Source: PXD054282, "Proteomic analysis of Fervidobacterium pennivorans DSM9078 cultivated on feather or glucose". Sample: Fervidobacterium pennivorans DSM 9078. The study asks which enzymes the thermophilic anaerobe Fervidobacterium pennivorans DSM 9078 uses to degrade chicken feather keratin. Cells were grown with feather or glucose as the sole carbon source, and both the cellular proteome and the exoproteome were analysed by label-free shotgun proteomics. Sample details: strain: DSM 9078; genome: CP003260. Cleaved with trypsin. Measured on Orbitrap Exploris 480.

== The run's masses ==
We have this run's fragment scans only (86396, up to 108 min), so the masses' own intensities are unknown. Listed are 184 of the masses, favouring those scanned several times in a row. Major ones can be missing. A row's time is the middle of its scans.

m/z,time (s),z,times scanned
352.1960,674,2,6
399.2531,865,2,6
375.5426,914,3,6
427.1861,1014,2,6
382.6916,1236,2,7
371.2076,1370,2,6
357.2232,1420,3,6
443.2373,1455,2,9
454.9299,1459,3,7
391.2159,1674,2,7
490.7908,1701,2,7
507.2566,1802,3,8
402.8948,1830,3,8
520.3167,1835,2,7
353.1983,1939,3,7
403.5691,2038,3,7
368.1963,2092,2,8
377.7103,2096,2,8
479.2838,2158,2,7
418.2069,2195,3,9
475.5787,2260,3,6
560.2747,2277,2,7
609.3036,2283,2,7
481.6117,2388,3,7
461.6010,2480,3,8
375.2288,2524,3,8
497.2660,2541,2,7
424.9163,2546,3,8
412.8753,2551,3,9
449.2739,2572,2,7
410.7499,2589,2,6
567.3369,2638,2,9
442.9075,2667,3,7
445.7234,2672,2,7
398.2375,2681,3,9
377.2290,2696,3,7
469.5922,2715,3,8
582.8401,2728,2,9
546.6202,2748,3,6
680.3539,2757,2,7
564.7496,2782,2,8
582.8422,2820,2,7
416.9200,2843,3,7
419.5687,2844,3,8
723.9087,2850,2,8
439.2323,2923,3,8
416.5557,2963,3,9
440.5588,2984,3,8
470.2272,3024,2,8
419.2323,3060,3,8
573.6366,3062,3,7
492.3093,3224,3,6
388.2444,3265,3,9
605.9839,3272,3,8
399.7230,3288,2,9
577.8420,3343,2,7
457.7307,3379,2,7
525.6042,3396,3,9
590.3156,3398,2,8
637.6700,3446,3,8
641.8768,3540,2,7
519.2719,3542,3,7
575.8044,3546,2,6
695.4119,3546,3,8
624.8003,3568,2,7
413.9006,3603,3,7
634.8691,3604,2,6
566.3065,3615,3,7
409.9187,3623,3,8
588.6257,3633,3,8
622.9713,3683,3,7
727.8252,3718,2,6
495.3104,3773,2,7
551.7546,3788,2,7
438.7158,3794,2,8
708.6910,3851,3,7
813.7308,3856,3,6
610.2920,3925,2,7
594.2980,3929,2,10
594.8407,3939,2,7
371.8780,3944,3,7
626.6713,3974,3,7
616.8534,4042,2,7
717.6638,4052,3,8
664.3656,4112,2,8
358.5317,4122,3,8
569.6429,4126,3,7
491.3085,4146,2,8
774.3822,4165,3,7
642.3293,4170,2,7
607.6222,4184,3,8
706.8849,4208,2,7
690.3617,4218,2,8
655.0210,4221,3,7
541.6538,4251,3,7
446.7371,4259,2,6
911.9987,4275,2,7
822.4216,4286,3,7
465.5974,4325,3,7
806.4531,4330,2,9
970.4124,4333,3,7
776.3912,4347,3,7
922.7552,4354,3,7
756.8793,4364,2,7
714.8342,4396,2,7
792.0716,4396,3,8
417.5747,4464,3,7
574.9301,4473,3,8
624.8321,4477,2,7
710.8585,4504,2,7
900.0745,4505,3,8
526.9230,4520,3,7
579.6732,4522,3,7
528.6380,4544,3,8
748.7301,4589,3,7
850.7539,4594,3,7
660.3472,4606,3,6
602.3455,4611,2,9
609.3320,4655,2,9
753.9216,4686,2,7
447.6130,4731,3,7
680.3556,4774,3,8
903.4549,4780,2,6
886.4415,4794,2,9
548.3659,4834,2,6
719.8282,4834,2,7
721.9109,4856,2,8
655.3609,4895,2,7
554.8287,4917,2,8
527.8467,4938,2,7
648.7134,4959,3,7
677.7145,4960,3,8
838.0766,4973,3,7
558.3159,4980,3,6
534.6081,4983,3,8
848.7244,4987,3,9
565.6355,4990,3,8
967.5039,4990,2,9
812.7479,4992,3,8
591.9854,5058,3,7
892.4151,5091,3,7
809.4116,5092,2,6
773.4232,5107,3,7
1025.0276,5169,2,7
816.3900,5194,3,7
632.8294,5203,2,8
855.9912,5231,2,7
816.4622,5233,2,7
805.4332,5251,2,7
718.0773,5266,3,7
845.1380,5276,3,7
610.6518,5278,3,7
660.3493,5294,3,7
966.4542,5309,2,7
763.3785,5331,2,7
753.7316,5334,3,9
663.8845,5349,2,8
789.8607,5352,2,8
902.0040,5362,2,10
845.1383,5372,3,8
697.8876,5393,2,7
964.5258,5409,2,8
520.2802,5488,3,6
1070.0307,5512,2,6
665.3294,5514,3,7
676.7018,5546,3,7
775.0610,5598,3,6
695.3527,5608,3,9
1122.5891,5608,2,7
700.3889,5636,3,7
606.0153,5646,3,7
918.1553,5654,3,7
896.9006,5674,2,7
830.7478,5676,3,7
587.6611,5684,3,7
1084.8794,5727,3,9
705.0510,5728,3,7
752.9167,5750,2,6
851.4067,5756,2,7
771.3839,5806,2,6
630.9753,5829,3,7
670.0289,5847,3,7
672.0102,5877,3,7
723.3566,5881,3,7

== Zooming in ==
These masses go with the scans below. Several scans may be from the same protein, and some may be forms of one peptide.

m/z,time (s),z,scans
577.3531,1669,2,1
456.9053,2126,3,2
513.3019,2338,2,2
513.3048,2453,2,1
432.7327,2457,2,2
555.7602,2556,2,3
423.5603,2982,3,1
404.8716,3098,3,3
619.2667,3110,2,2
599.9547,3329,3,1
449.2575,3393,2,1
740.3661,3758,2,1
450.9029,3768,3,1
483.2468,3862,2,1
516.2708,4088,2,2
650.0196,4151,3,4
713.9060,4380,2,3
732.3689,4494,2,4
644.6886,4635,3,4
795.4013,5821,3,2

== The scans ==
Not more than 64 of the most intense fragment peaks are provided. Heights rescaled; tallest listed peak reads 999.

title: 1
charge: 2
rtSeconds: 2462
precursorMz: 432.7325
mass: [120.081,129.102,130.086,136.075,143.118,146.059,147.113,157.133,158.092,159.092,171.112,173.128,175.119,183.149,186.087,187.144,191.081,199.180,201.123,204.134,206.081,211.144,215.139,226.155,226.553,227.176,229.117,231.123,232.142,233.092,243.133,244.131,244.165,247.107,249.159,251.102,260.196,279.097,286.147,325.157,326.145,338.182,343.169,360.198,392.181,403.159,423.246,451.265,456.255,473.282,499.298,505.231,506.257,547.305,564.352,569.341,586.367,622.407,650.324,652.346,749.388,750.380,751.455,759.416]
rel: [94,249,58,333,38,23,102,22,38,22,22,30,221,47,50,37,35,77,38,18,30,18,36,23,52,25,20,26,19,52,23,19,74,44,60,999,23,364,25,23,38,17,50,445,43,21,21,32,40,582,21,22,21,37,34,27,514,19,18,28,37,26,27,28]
Assignments:
mz,ion
251.102,a2
473.282,y4
586.367,y5
360.198,y3
279.097,b2
136.075,Y immonium
175.119,y1
199.180,internal-LI-CO
186.087,internal-GQ
343.169,y3-NH3
392.181,b3
456.255,y4-NH3
143.118,internal-IG-CO
158.092,y1-NH3
569.341,y5-NH3
227.176,internal-LI
171.112,internal-IG
Best match: DYLIGQR - strong
Source protein: Valine--tRNA ligase (valS, H9UBI1)

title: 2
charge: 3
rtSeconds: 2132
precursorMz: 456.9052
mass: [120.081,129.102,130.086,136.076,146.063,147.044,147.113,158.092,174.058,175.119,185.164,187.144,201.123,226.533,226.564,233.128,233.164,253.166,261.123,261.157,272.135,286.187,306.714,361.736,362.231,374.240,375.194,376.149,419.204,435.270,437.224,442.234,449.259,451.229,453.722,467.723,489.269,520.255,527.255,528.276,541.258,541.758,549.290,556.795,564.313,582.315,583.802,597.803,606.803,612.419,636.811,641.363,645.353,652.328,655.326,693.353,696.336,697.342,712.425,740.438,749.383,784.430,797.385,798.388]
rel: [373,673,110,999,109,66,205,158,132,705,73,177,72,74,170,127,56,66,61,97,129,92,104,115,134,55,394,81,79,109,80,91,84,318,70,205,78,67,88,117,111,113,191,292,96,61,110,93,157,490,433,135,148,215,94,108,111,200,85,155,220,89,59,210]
Assignments:
mz,ion
175.119,y1
120.081,F immonium
451.229,prec-NH3^3
467.723,b7^2
549.290,y8^2
158.092,y1-NH3
606.803,y9^2
272.135,b2
541.758,b8^2 M+1
541.258,b8^2
435.270,y3
693.353,y5
564.313,y4
597.803,b9^2
419.204,b3
520.255,b4
Best match: RDFTREEFLR - very strong
Source protein: Valine--tRNA ligase (valS, H9UBI1)
Probable second peptide in the scan: YPYDLNK, charge 2, m/z 456.73; its peaks: y1 147.113, b2 261.123, y2 261.157, y3 374.240, y4 489.269, y5 652.328, y6 749.383

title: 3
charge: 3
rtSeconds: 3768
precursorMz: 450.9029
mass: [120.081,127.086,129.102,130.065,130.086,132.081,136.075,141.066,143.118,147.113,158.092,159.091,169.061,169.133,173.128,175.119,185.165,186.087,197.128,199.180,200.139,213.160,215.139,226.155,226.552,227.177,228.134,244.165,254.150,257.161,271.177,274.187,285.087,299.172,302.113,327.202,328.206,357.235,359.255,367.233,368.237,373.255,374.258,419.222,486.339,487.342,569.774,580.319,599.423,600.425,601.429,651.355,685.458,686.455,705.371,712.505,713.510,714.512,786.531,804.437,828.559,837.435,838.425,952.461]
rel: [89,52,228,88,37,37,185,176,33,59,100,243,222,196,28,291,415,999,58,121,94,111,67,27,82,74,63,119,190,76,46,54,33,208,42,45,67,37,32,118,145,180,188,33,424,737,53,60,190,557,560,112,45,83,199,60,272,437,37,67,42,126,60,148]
Assignments:
mz,ion
185.165,a2
175.119,y1
159.091,W immonium
136.075,Y immonium
952.461,y7
837.435,y6
651.355,y5
213.160,b2
158.092,y1-NH3
580.319,y4
569.774,y8^2
419.222,y6^2
Best match: IVWDWANKYR - very strong
Source protein: Valine--tRNA ligase (valS, H9UBI1)

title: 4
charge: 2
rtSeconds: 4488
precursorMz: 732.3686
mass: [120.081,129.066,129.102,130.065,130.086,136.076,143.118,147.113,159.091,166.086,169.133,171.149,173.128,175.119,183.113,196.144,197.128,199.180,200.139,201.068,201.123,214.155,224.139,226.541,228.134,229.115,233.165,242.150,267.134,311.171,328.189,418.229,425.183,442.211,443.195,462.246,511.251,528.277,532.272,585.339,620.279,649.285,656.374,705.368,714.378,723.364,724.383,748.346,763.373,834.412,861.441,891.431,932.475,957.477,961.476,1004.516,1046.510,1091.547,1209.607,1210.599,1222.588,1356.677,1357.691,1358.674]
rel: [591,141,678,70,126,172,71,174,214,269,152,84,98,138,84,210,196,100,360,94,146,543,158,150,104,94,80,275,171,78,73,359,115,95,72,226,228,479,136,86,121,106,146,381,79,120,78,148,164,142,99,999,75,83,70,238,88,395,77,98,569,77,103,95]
Assignments:
mz,ion
891.431,y8
1222.588,y11
214.155,a2
1091.547,y10
242.150,b2
1004.516,y9
462.246,y3
159.091,W immonium
763.373,y6
224.139,b2-H2O
834.412,y7
175.119,y1
723.364,prec-H2O^2
442.211,b4-H2O
443.195,b4-NH3
Best match: QIMSIGASVDWTR - very strong
Source protein: Valine--tRNA ligase (valS, H9UBI1)

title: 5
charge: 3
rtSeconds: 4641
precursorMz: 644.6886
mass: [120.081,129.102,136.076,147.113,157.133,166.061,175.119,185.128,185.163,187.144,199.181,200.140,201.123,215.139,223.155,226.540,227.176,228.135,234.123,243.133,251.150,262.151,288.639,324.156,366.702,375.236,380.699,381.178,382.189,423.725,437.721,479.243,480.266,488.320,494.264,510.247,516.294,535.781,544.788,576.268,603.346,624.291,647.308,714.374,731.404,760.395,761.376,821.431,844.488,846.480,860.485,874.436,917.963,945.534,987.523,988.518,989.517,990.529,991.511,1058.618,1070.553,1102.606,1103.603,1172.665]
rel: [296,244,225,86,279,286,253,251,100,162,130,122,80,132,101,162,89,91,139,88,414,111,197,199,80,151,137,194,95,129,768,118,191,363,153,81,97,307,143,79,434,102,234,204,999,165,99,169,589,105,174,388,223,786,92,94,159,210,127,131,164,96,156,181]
Assignments:
mz,ion
731.404,y6
945.534,y8
437.721,b8^2
844.488,y7
603.346,y5
251.150,b2
874.436,b8
488.320,y4
535.781,b10-H2O^2
157.133,internal-AL-CO
175.119,y1
185.128,internal-AL
647.308,b6
714.374,y6-NH3
324.156,b6^2
288.639,b5^2
1172.665,y10
760.395,b7
1070.553,b10-H2O
187.144,internal-IT-CO
494.264,b9^2
375.236,y3
544.788,b10^2
380.699,b7^2
215.139,internal-IT
1058.618,y9
199.181,internal-IL-CO
200.140,internal-LN-CO
262.151,y2
223.155,a2
382.189,b3
988.518,b9 M+1
987.523,b9
228.135,internal-LN
227.176,internal-IL
201.123,internal-LS
576.268,b5
Best match: IHMGHALNITIQDILSR - very strong
Source protein: Valine--tRNA ligase (valS, H9UBI1)

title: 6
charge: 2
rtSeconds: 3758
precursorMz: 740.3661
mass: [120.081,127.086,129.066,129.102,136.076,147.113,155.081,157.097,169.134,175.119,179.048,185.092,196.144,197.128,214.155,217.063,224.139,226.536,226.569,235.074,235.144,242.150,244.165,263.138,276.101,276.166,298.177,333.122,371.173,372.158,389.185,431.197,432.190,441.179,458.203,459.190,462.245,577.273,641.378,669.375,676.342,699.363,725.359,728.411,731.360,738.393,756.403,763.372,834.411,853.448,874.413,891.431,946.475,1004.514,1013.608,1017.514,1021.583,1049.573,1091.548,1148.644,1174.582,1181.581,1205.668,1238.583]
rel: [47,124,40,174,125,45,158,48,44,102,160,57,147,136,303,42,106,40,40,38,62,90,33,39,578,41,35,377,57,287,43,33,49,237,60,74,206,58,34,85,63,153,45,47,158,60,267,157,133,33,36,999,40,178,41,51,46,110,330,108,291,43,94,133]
Against scan 4, this peptide measures about 15.99 Da heavier. Shared peaks include that scan's b2, y1, y3, y6, y7, y8, y9 and y10. Moved by the same mass: that scan's y11 to 1238.583.
Assignments:
mz,ion
891.431,y8
1091.548,y10
214.155,a2
1174.582,y11-CH4SO
372.158,b3-NH3
462.245,y3
1004.514,y9
731.360,prec-H2O^2
763.372,y6
1238.583,y11
834.411,y7
224.139,b2-H2O
175.119,y1
242.150,b2
459.190,b4-NH3
676.342,y5
458.203,b4-H2O
577.273,y4
371.173,b3-H2O
389.185,b3
217.063,internal-M(+15.99)S-H2O
276.166,y2
129.066,internal-GA
235.074,internal-M(+15.99)S
874.413,y8-NH3
Best match: QIM(+15.99)SIGASVDWTR - very strong
Source protein: Valine--tRNA ligase (valS, H9UBI1)

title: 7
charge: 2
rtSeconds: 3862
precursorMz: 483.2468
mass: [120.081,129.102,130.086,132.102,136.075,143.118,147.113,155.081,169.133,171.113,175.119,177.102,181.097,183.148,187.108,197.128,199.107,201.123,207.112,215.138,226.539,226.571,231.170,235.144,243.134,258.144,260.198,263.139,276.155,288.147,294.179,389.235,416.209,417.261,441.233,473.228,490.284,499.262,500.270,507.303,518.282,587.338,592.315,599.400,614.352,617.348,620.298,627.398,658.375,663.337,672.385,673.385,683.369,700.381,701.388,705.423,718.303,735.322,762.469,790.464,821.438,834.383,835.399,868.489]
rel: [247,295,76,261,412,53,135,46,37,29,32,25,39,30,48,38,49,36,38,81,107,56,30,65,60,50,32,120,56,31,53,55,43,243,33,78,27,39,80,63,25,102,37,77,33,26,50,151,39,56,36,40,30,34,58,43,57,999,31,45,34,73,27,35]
Assignments:
mz,ion
735.322,b6
132.102,y1
120.081,F immonium
473.228,b4
834.383,b7
718.303,b6-NH3
620.298,b5
416.209,b3
288.147,b2
231.170,y2
Best match: RMQGFDVL - very strong
Source protein: Valine--tRNA ligase (valS, H9UBI1)

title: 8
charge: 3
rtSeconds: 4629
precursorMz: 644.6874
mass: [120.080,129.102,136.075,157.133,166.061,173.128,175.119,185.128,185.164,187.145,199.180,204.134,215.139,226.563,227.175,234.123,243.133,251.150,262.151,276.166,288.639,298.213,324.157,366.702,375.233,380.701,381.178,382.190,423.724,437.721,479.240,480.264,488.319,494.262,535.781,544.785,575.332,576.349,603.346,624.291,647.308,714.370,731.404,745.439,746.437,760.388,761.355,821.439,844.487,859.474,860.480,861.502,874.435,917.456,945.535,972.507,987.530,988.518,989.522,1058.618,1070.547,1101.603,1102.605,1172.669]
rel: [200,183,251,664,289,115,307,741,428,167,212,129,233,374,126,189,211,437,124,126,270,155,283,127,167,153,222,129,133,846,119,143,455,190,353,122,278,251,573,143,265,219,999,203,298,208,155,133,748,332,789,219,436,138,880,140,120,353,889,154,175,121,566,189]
Same precursor as scan 5 and at about the same time. Recurring here: that scan's y3, y4, y5, y6, y7, y8, y9 and y10.
Assignments:
mz,ion
731.404,y6
945.535,y8
437.721,b8^2
844.487,y7
603.346,y5
488.319,y4
251.150,b2
874.435,b8
535.781,b10-H2O^2
175.119,y1
324.157,b6^2
288.639,b5^2
647.308,b6
215.139,internal-IT
714.370,y6-NH3
199.180,internal-IL-CO
760.388,b7
494.262,b9^2
1172.669,y10
1070.547,b10-H2O
187.145,internal-IT-CO
375.233,y3
1058.618,y9
380.701,b7^2
382.190,b3
227.175,internal-IL
262.151,y2
544.785,b10^2
Best match: IHMGHALNITIQDILSR - very strong
Source protein: Valine--tRNA ligase (valS, H9UBI1)
Probable second peptide in the scan: ALLENGIWITR, charge 2, m/z 643.37; its peaks: b2 185.128, y2 276.166, b3 298.213, y4 575.332, y6 745.439, y7 859.474, y8 988.518, y9 1101.603

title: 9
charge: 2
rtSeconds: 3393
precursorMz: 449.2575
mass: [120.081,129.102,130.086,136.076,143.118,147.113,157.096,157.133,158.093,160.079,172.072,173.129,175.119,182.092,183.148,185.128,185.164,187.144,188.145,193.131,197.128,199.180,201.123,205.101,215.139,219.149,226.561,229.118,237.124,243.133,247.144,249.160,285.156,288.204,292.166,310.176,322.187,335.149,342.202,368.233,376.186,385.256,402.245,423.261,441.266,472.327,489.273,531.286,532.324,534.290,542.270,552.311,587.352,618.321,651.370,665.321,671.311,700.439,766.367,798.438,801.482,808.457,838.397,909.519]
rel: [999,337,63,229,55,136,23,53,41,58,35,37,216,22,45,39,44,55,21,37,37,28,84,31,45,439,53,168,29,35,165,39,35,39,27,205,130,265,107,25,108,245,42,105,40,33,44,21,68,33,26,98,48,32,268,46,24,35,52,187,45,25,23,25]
Assignments:
mz,ion
120.081,F immonium
219.149,a2
129.102,y1-H2O
651.370,y5
136.076,Y immonium
310.176,y2
798.438,y6
229.118,internal-VE
247.144,b2
147.113,y1
376.186,internal-FVE
342.202,internal-VEL
423.261,y3
201.123,internal-VE-CO
130.086,y1-NH3
215.139,internal-EL-CO
489.273,internal-FVEL
243.133,internal-EL
534.290,y4-H2O
292.166,y2-H2O
Best match: VFVELYK - very strong
Source protein: Valine--tRNA ligase (valS, H9UBI1)

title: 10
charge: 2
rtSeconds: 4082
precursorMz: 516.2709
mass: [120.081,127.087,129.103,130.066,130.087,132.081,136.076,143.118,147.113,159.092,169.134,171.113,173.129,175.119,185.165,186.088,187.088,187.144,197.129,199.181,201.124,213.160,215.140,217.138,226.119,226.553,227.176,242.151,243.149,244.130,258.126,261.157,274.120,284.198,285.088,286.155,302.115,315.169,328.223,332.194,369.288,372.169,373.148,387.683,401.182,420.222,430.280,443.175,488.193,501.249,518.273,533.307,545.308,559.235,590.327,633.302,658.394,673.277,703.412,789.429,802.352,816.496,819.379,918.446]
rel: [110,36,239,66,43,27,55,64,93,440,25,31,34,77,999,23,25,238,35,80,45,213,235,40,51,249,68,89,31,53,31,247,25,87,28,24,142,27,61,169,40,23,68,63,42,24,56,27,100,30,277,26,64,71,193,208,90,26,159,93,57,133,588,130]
Relative to scan 3, the neutral mass is about 319.16 Da lighter. The peaks in common include scan 3's b2. Shifted by that mass: that scan's y4 to 261.157 (y2 here), y5 to 332.194 (y3 here), y6 to 518.273 (y4 here), y7 to 633.302 (y5 here).
Assignments:
mz,ion
185.165,a2
819.379,y6
159.092,W immonium
518.273,y4
261.157,y2
129.103,y1-H2O
213.160,b2
633.302,y5
332.194,y3
302.115,internal-WD
918.446,y7
488.193,internal-WDW
147.113,y1
559.235,internal-WDWA
802.352,y6-NH3
244.130,y2-NH3
130.087,y1-NH3
401.182,internal-VWD
258.126,internal-WA
501.249,y4-NH3
315.169,y3-NH3
274.120,internal-WD-CO
286.155,internal-VW
372.169,internal-WAN
186.088,internal-AN
Best match: IVWDWANK - very strong
Source protein: Valine--tRNA ligase (valS, H9UBI1)
Probable second peptide in the scan: TLLLGLTSGR, charge 2, m/z 515.82; its peaks: y1 175.119, b2 215.140, b3 328.223, y4 420.222, y5 533.307, y6 590.327, y7 703.412, y8 816.496

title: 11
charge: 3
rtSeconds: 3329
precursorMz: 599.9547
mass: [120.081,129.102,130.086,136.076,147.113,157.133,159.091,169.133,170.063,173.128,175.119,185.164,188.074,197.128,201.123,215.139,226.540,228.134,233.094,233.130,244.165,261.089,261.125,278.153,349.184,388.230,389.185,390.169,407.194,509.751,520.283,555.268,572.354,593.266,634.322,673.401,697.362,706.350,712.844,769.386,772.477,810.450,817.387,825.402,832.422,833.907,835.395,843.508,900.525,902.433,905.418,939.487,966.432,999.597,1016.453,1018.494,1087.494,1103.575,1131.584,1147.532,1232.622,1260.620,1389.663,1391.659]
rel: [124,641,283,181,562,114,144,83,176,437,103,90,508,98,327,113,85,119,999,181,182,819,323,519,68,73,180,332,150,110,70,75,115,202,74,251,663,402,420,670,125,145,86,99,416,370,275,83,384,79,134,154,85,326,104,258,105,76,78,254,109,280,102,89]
Assignments:
mz,ion
233.094,a2
261.089,b2
769.386,y13^2
129.102,y1-H2O
147.113,y1
278.153,y2
712.844,y12^2
832.422,y7
833.907,y14^2
390.169,y3-NH3
261.125,y2-NH3
130.086,y1-NH3
136.076,Y immonium
389.185,y3-H2O
407.194,y3
228.134,internal-NI
1391.659,b12
966.432,b8
634.322,y5
520.283,y4
Best match: MEIGTRYDPTNIEMK - very strong
Source protein: Valine--tRNA ligase (valS, H9UBI1)

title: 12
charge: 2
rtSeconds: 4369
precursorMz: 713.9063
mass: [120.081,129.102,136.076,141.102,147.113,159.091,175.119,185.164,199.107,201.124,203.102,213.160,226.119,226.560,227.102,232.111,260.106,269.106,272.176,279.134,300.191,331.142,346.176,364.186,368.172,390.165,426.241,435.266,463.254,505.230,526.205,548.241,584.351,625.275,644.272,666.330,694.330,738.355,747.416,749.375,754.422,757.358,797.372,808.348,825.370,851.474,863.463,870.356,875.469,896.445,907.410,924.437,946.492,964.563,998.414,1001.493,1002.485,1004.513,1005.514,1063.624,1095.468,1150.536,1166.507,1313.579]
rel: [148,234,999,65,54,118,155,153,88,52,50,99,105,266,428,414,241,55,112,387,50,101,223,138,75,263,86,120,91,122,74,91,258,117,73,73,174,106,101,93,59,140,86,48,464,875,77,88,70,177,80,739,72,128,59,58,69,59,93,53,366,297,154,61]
Assignments:
mz,ion
136.076,Y immonium
851.474,y8
346.176,b3-H2O
175.119,y1
364.186,b3
964.563,y9
463.254,b4
426.241,y8^2
754.422,y7
1063.624,y10
300.191,internal-SIV
Best match: YSIVIPPPNITGR - strong
Source protein: Valine--tRNA ligase (valS, H9UBI1)

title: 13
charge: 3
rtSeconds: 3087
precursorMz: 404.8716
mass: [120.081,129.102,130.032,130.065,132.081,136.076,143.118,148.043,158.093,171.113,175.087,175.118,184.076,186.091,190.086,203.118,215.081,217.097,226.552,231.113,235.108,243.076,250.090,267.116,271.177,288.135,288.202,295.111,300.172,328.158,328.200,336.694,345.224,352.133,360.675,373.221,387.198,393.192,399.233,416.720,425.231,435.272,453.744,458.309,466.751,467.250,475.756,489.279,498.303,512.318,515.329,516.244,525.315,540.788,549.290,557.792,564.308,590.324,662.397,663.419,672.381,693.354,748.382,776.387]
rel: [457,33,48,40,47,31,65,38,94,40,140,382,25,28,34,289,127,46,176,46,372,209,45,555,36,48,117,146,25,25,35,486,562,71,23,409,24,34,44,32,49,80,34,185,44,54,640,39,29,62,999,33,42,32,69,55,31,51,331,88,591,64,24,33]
Compared with scan 2, this peptide measures about 156.10 Da lighter. Shared peaks include that scan's y1, y3, y4, y5 and y8^2.
Assignments:
mz,ion
475.756,y7^2
120.081,F immonium
175.118,y1
235.108,a2
288.202,y2
158.093,y1-NH3
435.272,y3
549.290,y8^2
693.354,y5
425.231,y6^2
466.751,y7-H2O^2
271.177,y2-NH3
516.244,internal-TREE
416.720,y6-NH3^2
564.308,y4
387.198,internal-TRE
Best match: DFTREEFLR - very strong
Source protein: Valine--tRNA ligase (valS, H9UBI1)
Probable second peptide in the scan: M(+15.99)FGIGIR, charge 2, m/z 405.22; its peaks: b2 295.111, y3 345.224, b3 352.133, y4 458.309, y5 515.329, y6 662.397

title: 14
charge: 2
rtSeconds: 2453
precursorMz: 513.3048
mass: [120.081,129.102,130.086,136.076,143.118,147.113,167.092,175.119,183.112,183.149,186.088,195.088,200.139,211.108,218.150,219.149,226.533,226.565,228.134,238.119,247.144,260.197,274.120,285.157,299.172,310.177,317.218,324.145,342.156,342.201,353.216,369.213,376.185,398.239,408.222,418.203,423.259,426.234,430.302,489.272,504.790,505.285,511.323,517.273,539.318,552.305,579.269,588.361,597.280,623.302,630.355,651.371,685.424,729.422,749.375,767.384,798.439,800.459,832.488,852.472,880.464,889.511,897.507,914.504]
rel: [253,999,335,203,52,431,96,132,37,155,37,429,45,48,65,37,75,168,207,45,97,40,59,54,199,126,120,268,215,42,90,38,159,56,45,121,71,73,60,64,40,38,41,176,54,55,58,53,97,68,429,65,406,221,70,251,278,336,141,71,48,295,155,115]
Against scan 9, the neutral mass is about 128.09 Da heavier. Shared peaks include that scan's y1, y2, y3, y5 and y6.
Assignments:
mz,ion
129.102,y1-H2O
147.113,y1
130.086,y1-NH3
798.439,y6
120.081,F immonium
136.076,Y immonium
376.185,internal-FVE
897.507,y7
310.177,y2
423.259,y3
651.371,y5
489.272,internal-FVEL
552.305,y4
342.201,internal-VEL
504.790,prec-NH3^2
Best match: KVFVELYK - very strong
Source protein: Valine--tRNA ligase (valS, H9UBI1)
Probable second peptide in the scan: INAVIVGADR, charge 2, m/z 514.30; its peaks: y1 175.119, b2 228.134, b3 299.172, b4 398.239, y4 418.203, b5 511.323, y5 517.273, y6 630.355, y7 729.422, y8 800.459, y9 914.504

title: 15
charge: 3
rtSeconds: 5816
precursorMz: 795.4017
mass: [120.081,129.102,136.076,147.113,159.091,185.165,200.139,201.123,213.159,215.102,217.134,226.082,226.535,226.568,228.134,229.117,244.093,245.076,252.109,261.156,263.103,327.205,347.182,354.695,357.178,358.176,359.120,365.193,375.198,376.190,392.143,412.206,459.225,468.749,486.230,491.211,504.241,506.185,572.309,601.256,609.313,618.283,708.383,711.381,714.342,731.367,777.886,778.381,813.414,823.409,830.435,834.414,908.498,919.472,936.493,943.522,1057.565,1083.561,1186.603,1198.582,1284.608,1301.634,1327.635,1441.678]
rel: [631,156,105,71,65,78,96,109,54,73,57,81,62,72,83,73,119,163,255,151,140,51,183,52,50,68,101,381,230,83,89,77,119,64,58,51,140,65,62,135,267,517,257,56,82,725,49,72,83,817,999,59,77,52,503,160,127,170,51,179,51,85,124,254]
Assignments:
mz,ion
830.435,y8
823.409,b7
731.367,y7
120.081,F immonium
618.283,y6
936.493,b8
365.193,b3
609.313,b5
708.383,b6
252.109,b2
1441.678,b12
375.198,y4
347.182,b3-H2O
1198.582,b10
1083.561,b9
245.076,internal-DE
943.522,y9
129.102,y1-H2O
261.156,y3
504.241,y5
263.103,internal-FD
601.256,y6-NH3
1057.565,y10
1327.635,b11
244.093,internal-EN
459.225,internal-PFVD
201.123,internal-DI-CO
359.120,internal-DEN
200.139,internal-NL-CO
392.143,internal-FDE
1301.634,y12
813.414,y8-NH3
228.134,internal-NL
714.342,y7-NH3
226.082,internal-EN-H2O
185.165,internal-IV-CO
412.206,b7^2
908.498,a8
215.102,internal-VD
229.117,internal-DI
778.381,b13^2 M+1
147.113,y1
506.185,internal-FDEN
468.749,b8^2
572.309,internal-PFVDI
486.230,y5-H2O
213.159,internal-IV
919.472,b8-NH3
354.695,b6^2
1284.608,y12-NH3
1186.603,y11
327.205,internal-NIV
491.211,internal-DIFD
357.178,internal-ENI
777.886,b13^2
Best match: HNLPFVDIFDENIVINENGGK - very strong
Source protein: Valine--tRNA ligase (valS, H9UBI1)

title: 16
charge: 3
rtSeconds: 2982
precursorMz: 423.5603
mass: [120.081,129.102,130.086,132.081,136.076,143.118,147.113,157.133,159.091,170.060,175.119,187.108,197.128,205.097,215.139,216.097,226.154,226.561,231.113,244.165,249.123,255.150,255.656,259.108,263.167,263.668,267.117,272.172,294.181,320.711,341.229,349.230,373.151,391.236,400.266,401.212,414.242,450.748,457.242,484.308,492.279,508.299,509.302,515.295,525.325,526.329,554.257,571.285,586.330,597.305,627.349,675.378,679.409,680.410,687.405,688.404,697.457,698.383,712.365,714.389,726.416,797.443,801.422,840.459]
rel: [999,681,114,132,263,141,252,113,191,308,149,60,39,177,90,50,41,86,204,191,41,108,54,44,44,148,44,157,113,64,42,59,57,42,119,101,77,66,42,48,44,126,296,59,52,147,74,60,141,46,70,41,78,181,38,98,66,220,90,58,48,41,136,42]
Assignments:
mz,ion
120.081,F immonium
129.102,y1-H2O
136.076,Y immonium
147.113,y1
244.165,y2
159.091,W immonium
272.172,a2
130.086,y1-NH3
712.365,y6
597.305,b5-NH3
492.279,y4
840.459,y7
226.154,y2-H2O
Best match: WLEKGYFTPK - strong
Source protein: Valine--tRNA ligase (valS, H9UBI1)

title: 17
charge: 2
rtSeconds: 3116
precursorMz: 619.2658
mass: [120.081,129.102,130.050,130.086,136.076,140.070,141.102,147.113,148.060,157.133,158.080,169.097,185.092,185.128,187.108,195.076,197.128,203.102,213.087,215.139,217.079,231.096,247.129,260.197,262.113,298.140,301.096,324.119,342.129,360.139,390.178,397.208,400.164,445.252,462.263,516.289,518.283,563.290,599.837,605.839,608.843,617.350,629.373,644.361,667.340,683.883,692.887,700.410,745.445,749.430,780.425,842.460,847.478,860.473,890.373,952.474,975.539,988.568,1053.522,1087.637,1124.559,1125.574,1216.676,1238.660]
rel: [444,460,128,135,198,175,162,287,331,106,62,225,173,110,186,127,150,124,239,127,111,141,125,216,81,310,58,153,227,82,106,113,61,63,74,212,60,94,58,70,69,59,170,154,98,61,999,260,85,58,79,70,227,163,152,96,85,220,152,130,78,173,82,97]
Assignments:
mz,ion
148.060,y1
130.050,y1-H2O
247.129,y2
400.164,b4-H2O
301.096,b3-H2O
Best match: C(+57.02)GTVLSDEEVE - weak
Source protein: Valine--tRNA ligase (valS, H9UBI1), if the peptide is right

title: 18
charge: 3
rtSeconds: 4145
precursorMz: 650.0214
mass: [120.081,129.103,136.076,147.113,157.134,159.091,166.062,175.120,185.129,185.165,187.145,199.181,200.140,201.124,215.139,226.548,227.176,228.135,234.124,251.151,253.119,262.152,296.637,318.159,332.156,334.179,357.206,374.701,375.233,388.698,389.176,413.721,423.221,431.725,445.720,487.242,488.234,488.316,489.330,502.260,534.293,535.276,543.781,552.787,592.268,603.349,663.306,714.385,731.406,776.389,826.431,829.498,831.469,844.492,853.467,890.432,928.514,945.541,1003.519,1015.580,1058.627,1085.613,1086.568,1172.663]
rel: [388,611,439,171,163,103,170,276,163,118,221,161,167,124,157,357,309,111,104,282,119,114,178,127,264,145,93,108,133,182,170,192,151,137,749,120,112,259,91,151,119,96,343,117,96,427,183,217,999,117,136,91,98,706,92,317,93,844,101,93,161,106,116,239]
Relative to scan 5, the neutral mass is about 16.00 Da heavier. The peaks in common include scan 5's y3, y4, y5, y6, y7, y8, y9 and y10. Moved by the same mass, divided by the ion's charge: that scan's b5 to 592.268, b5^2 to 296.637, b6 to 663.306, b6^2 to 332.156, b7 to 776.389.
Assignments:
mz,ion
731.406,y6
945.541,y8
445.720,b8^2
844.492,y7
603.349,y5
543.781,b10-H2O^2
890.432,b8
227.176,internal-IL
251.151,b2
175.120,y1
332.156,b6^2
488.316,y4
1172.663,y10
187.145,internal-IT-CO
714.385,y6-NH3
663.306,b6
388.698,b7^2
296.637,b5^2
200.140,internal-LN-CO
185.129,internal-AL
157.134,internal-AL-CO
1058.627,y9
199.181,internal-IL-CO
215.139,internal-IT
502.260,b9^2
826.431,b8-CH4SO
375.233,y3
201.124,internal-LS
552.787,b10^2
776.389,b7
262.152,y2
228.135,internal-LN
1003.519,b9
592.268,b5
928.514,y8-NH3
Best match: IHM(+15.99)GHALNITIQDILSR - very strong
Source protein: Valine--tRNA ligase (valS, H9UBI1)

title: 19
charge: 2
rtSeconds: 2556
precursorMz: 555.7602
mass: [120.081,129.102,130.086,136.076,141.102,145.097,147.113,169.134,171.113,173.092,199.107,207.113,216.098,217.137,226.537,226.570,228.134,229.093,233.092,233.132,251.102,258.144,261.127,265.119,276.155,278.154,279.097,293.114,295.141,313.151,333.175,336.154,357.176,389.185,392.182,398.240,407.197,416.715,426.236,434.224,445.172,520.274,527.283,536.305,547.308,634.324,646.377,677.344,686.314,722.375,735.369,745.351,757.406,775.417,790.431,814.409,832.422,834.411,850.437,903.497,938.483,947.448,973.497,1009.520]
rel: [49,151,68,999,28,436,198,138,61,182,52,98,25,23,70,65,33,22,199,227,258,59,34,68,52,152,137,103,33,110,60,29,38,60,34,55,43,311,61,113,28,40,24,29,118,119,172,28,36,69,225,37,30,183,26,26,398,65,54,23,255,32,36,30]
Against scan 11, the neutral mass is about 687.34 Da lighter. The peaks in common include scan 11's y1, y2, y3, y4, y5 and y7. Moved by the same mass: scan 11's b8 to 279.097 (b2 here).
Assignments:
mz,ion
136.076,Y immonium
832.422,y7
416.715,y7^2
251.102,a2
735.369,y6
147.113,y1
278.154,y2
129.102,y1-H2O
279.097,b2
634.324,y5
313.151,internal-PTN
130.086,y1-NH3
426.236,internal-PTNI
171.113,internal-PT-CO
389.185,y3-H2O
199.107,internal-PT
407.197,y3
520.274,y4
357.176,internal-NIE
686.314,b6-H2O
261.127,y2-NH3
295.141,internal-PTN-H2O
228.134,internal-NI
947.448,y8
814.409,y7-H2O
216.098,internal-TN
Best match: YDPTNIEMK - very strong
Source protein: Valine--tRNA ligase (valS, H9UBI1)
Probable second peptide in the scan: TAYEVLTGEK, charge 2, m/z 555.79; its peaks: b2 173.092, y2 276.155, y3 333.175, b3 336.154, y4 434.224, y5 547.308, y6 646.377, y7 775.417, y8 938.483, y9 1009.520

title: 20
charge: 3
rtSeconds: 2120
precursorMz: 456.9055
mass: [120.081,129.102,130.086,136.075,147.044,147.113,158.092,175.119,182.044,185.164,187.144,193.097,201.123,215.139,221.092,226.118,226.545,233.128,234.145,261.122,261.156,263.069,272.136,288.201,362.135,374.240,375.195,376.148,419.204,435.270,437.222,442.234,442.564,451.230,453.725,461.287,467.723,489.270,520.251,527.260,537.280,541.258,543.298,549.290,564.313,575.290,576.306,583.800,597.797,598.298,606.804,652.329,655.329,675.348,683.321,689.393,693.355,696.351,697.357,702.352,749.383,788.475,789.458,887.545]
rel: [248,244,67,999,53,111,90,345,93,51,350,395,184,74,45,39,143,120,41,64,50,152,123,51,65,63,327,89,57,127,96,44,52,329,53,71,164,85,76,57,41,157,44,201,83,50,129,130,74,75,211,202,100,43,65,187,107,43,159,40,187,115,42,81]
Same precursor as scan 2 and at about the same time. Shared peaks include scan 2's b8^2, b9^2, y1, y3, y4, y5, y8^2 and y9^2.
Assignments:
mz,ion
175.119,y1
451.230,prec-NH3^3
120.081,F immonium
606.804,y9^2
549.290,y8^2
467.723,b7^2
541.258,b8^2
435.270,y3
272.136,b2
693.355,y5
158.092,y1-NH3
564.313,y4
520.251,b4
598.298,b9^2 M+1
597.797,b9^2
419.204,b3
288.201,y2
675.348,y5-H2O
Best match: RDFTREEFLR - very strong
Source protein: Valine--tRNA ligase (valS, H9UBI1)
Probable second peptide in the scan: YPYDLNK, charge 2, m/z 456.73; its peaks: y1 147.113, b2 261.122, y2 261.156, y3 374.240, y4 489.270, y5 652.329, y6 749.383

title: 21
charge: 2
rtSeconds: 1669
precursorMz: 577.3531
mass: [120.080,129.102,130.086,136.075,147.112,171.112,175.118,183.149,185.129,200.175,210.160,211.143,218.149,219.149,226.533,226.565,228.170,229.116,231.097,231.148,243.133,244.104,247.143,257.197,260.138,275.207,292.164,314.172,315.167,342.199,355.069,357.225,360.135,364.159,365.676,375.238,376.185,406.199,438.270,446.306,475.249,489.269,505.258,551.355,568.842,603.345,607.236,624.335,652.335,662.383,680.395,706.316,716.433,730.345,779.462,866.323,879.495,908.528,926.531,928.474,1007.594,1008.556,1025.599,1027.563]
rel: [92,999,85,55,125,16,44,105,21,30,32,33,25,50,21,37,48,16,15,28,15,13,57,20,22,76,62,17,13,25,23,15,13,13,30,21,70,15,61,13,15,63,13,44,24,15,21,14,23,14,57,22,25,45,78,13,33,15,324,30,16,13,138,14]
Relative to scan 14, the neutral mass is about 128.10 Da heavier. The peaks in common include scan 14's y1. Shifted by that mass: that scan's y2 to 438.270 (y3 here), y3 to 551.355 (y4 here), y4 to 680.395 (y5 here), y5 to 779.462 (y6 here), y6 to 926.531 (y7 here).
Assignments:
mz,ion
129.102,y1-H2O
926.531,y7
1025.599,y8
147.112,y1
120.080,F immonium
130.086,y1-NH3
779.462,y6
275.207,y2
376.185,internal-FVE
489.269,internal-FVEL
292.164,internal-YK
438.270,y3
680.395,y5
247.143,internal-VF
136.075,Y immonium
219.149,internal-VF-CO
228.170,b2
551.355,y4
879.495,b7
211.143,b2-NH3
210.160,b2-H2O
200.175,a2
342.199,internal-VEL
716.433,b6
568.842,prec-NH3^2
375.238,b3
257.197,y2-H2O
229.116,internal-VE
1007.594,b8
603.345,b5
357.225,b3-H2O
908.528,y7-H2O
406.199,internal-ELY
243.133,internal-EL
662.383,y5-H2O
Best match: KVFVELYKK - very strong
Source protein: Valine--tRNA ligase (valS, H9UBI1)

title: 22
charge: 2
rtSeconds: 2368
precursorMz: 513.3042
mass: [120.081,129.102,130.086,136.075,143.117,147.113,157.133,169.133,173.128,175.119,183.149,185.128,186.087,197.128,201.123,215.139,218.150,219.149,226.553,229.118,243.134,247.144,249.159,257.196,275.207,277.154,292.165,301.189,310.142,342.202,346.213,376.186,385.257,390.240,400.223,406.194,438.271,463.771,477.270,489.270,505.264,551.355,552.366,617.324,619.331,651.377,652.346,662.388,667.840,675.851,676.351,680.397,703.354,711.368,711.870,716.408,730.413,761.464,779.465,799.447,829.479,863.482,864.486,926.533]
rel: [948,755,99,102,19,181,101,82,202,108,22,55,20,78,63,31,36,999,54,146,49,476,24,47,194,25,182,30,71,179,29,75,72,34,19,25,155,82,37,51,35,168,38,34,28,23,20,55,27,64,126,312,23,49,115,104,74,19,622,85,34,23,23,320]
Compared with scan 9, this peptide measures about 128.09 Da heavier. Shared peaks include scan 9's b2 and y1. Moved by the same mass: that scan's y2 to 438.271 (y3 here), y3 to 551.355 (y4 here), y5 to 779.465 (y6 here), y6 to 926.533 (y7 here).
Assignments:
mz,ion
219.149,a2
120.081,F immonium
129.102,y1-H2O
779.465,y6
247.144,b2
926.533,y7
680.397,y5
275.207,y2
292.165,internal-YK
147.113,y1
342.202,internal-VEL
551.355,y4
438.271,y3
229.118,internal-VE
136.075,Y immonium
130.086,y1-NH3
463.771,y7^2
376.186,internal-FVE
201.123,internal-VE-CO
662.388,y5-H2O
489.270,internal-FVEL
243.134,internal-EL
257.196,y2-H2O
505.264,internal-VELY
390.240,y6^2
215.139,internal-EL-CO
346.213,b3
277.154,internal-LY
406.194,internal-ELY
249.159,internal-LY-CO
Best match: VFVELYKK - very strong
Source protein: Valine--tRNA ligase (valS, H9UBI1)

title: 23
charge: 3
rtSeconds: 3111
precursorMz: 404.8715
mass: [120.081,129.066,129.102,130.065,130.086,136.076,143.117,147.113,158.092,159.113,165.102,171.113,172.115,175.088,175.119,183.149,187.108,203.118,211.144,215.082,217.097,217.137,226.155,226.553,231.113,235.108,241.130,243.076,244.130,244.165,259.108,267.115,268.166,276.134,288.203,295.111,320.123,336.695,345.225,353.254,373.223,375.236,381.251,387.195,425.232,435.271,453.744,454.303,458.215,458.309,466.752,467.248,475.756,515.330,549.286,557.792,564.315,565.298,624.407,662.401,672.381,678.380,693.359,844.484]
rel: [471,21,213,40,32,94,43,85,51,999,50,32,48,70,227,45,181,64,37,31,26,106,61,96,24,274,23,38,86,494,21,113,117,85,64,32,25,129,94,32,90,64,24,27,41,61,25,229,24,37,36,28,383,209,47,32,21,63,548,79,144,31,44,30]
Same precursor as scan 13 and at about the same time. Shared peaks include that scan's y1, y2, y3, y4, y5, y6^2, y7^2 and y8^2.
Assignments:
mz,ion
120.081,F immonium
475.756,y7^2
235.108,a2
175.119,y1
288.203,y2
435.271,y3
158.092,y1-NH3
549.286,y8^2
693.359,y5
425.232,y6^2
466.752,y7-H2O^2
387.195,internal-TRE
564.315,y4
Best match: DFTREEFLR - very strong
Source protein: Valine--tRNA ligase (valS, H9UBI1)
Probable second peptide in the scan: M(+15.99)FGIGIR, charge 2, m/z 405.22; its peaks: b2 295.111, y3 345.225, y4 458.309, y5 515.330, y6 662.401

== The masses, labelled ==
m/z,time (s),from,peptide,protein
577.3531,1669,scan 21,KVFVELYKK,valS
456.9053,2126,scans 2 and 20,RDFTREEFLR,valS
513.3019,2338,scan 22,VFVELYKK,valS
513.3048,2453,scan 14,KVFVELYK,valS
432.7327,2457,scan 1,DYLIGQR,valS
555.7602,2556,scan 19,YDPTNIEMK,valS
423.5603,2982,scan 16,WLEKGYFTPK,valS
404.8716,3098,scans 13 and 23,DFTREEFLR,valS
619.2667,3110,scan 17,C(+57.02)GTVLSDEEVE (uncertain),"valS, if the peptide is right"
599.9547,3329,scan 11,MEIGTRYDPTNIEMK,valS
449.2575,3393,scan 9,VFVELYK,valS
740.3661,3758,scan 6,QIM(+15.99)SIGASVDWTR,valS
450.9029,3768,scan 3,IVWDWANKYR,valS
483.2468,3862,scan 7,RMQGFDVL,valS
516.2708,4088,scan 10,IVWDWANK,valS
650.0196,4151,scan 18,IHM(+15.99)GHALNITIQDILSR,valS
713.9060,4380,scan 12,YSIVIPPPNITGR,valS
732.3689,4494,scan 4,QIMSIGASVDWTR,valS
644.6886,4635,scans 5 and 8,IHMGHALNITIQDILSR,valS
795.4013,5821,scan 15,HNLPFVDIFDENIVINENGGK,valS

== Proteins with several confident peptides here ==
- Scans 1, 2, 3, 4, 5, 6, 7, 8, 9, 10, 11, 12, 13, 14, 15, 16, 18, 19, 20, 21, 22 and 23: 17 peptides of Valine--tRNA ligase (valS, H9UBI1). These scans cover residues 1-15, 20-29, 35-64, 67-74, 102-121, 127-139, 154-162 and 279-306 of its 867 residues. Scan 17 may belong here too.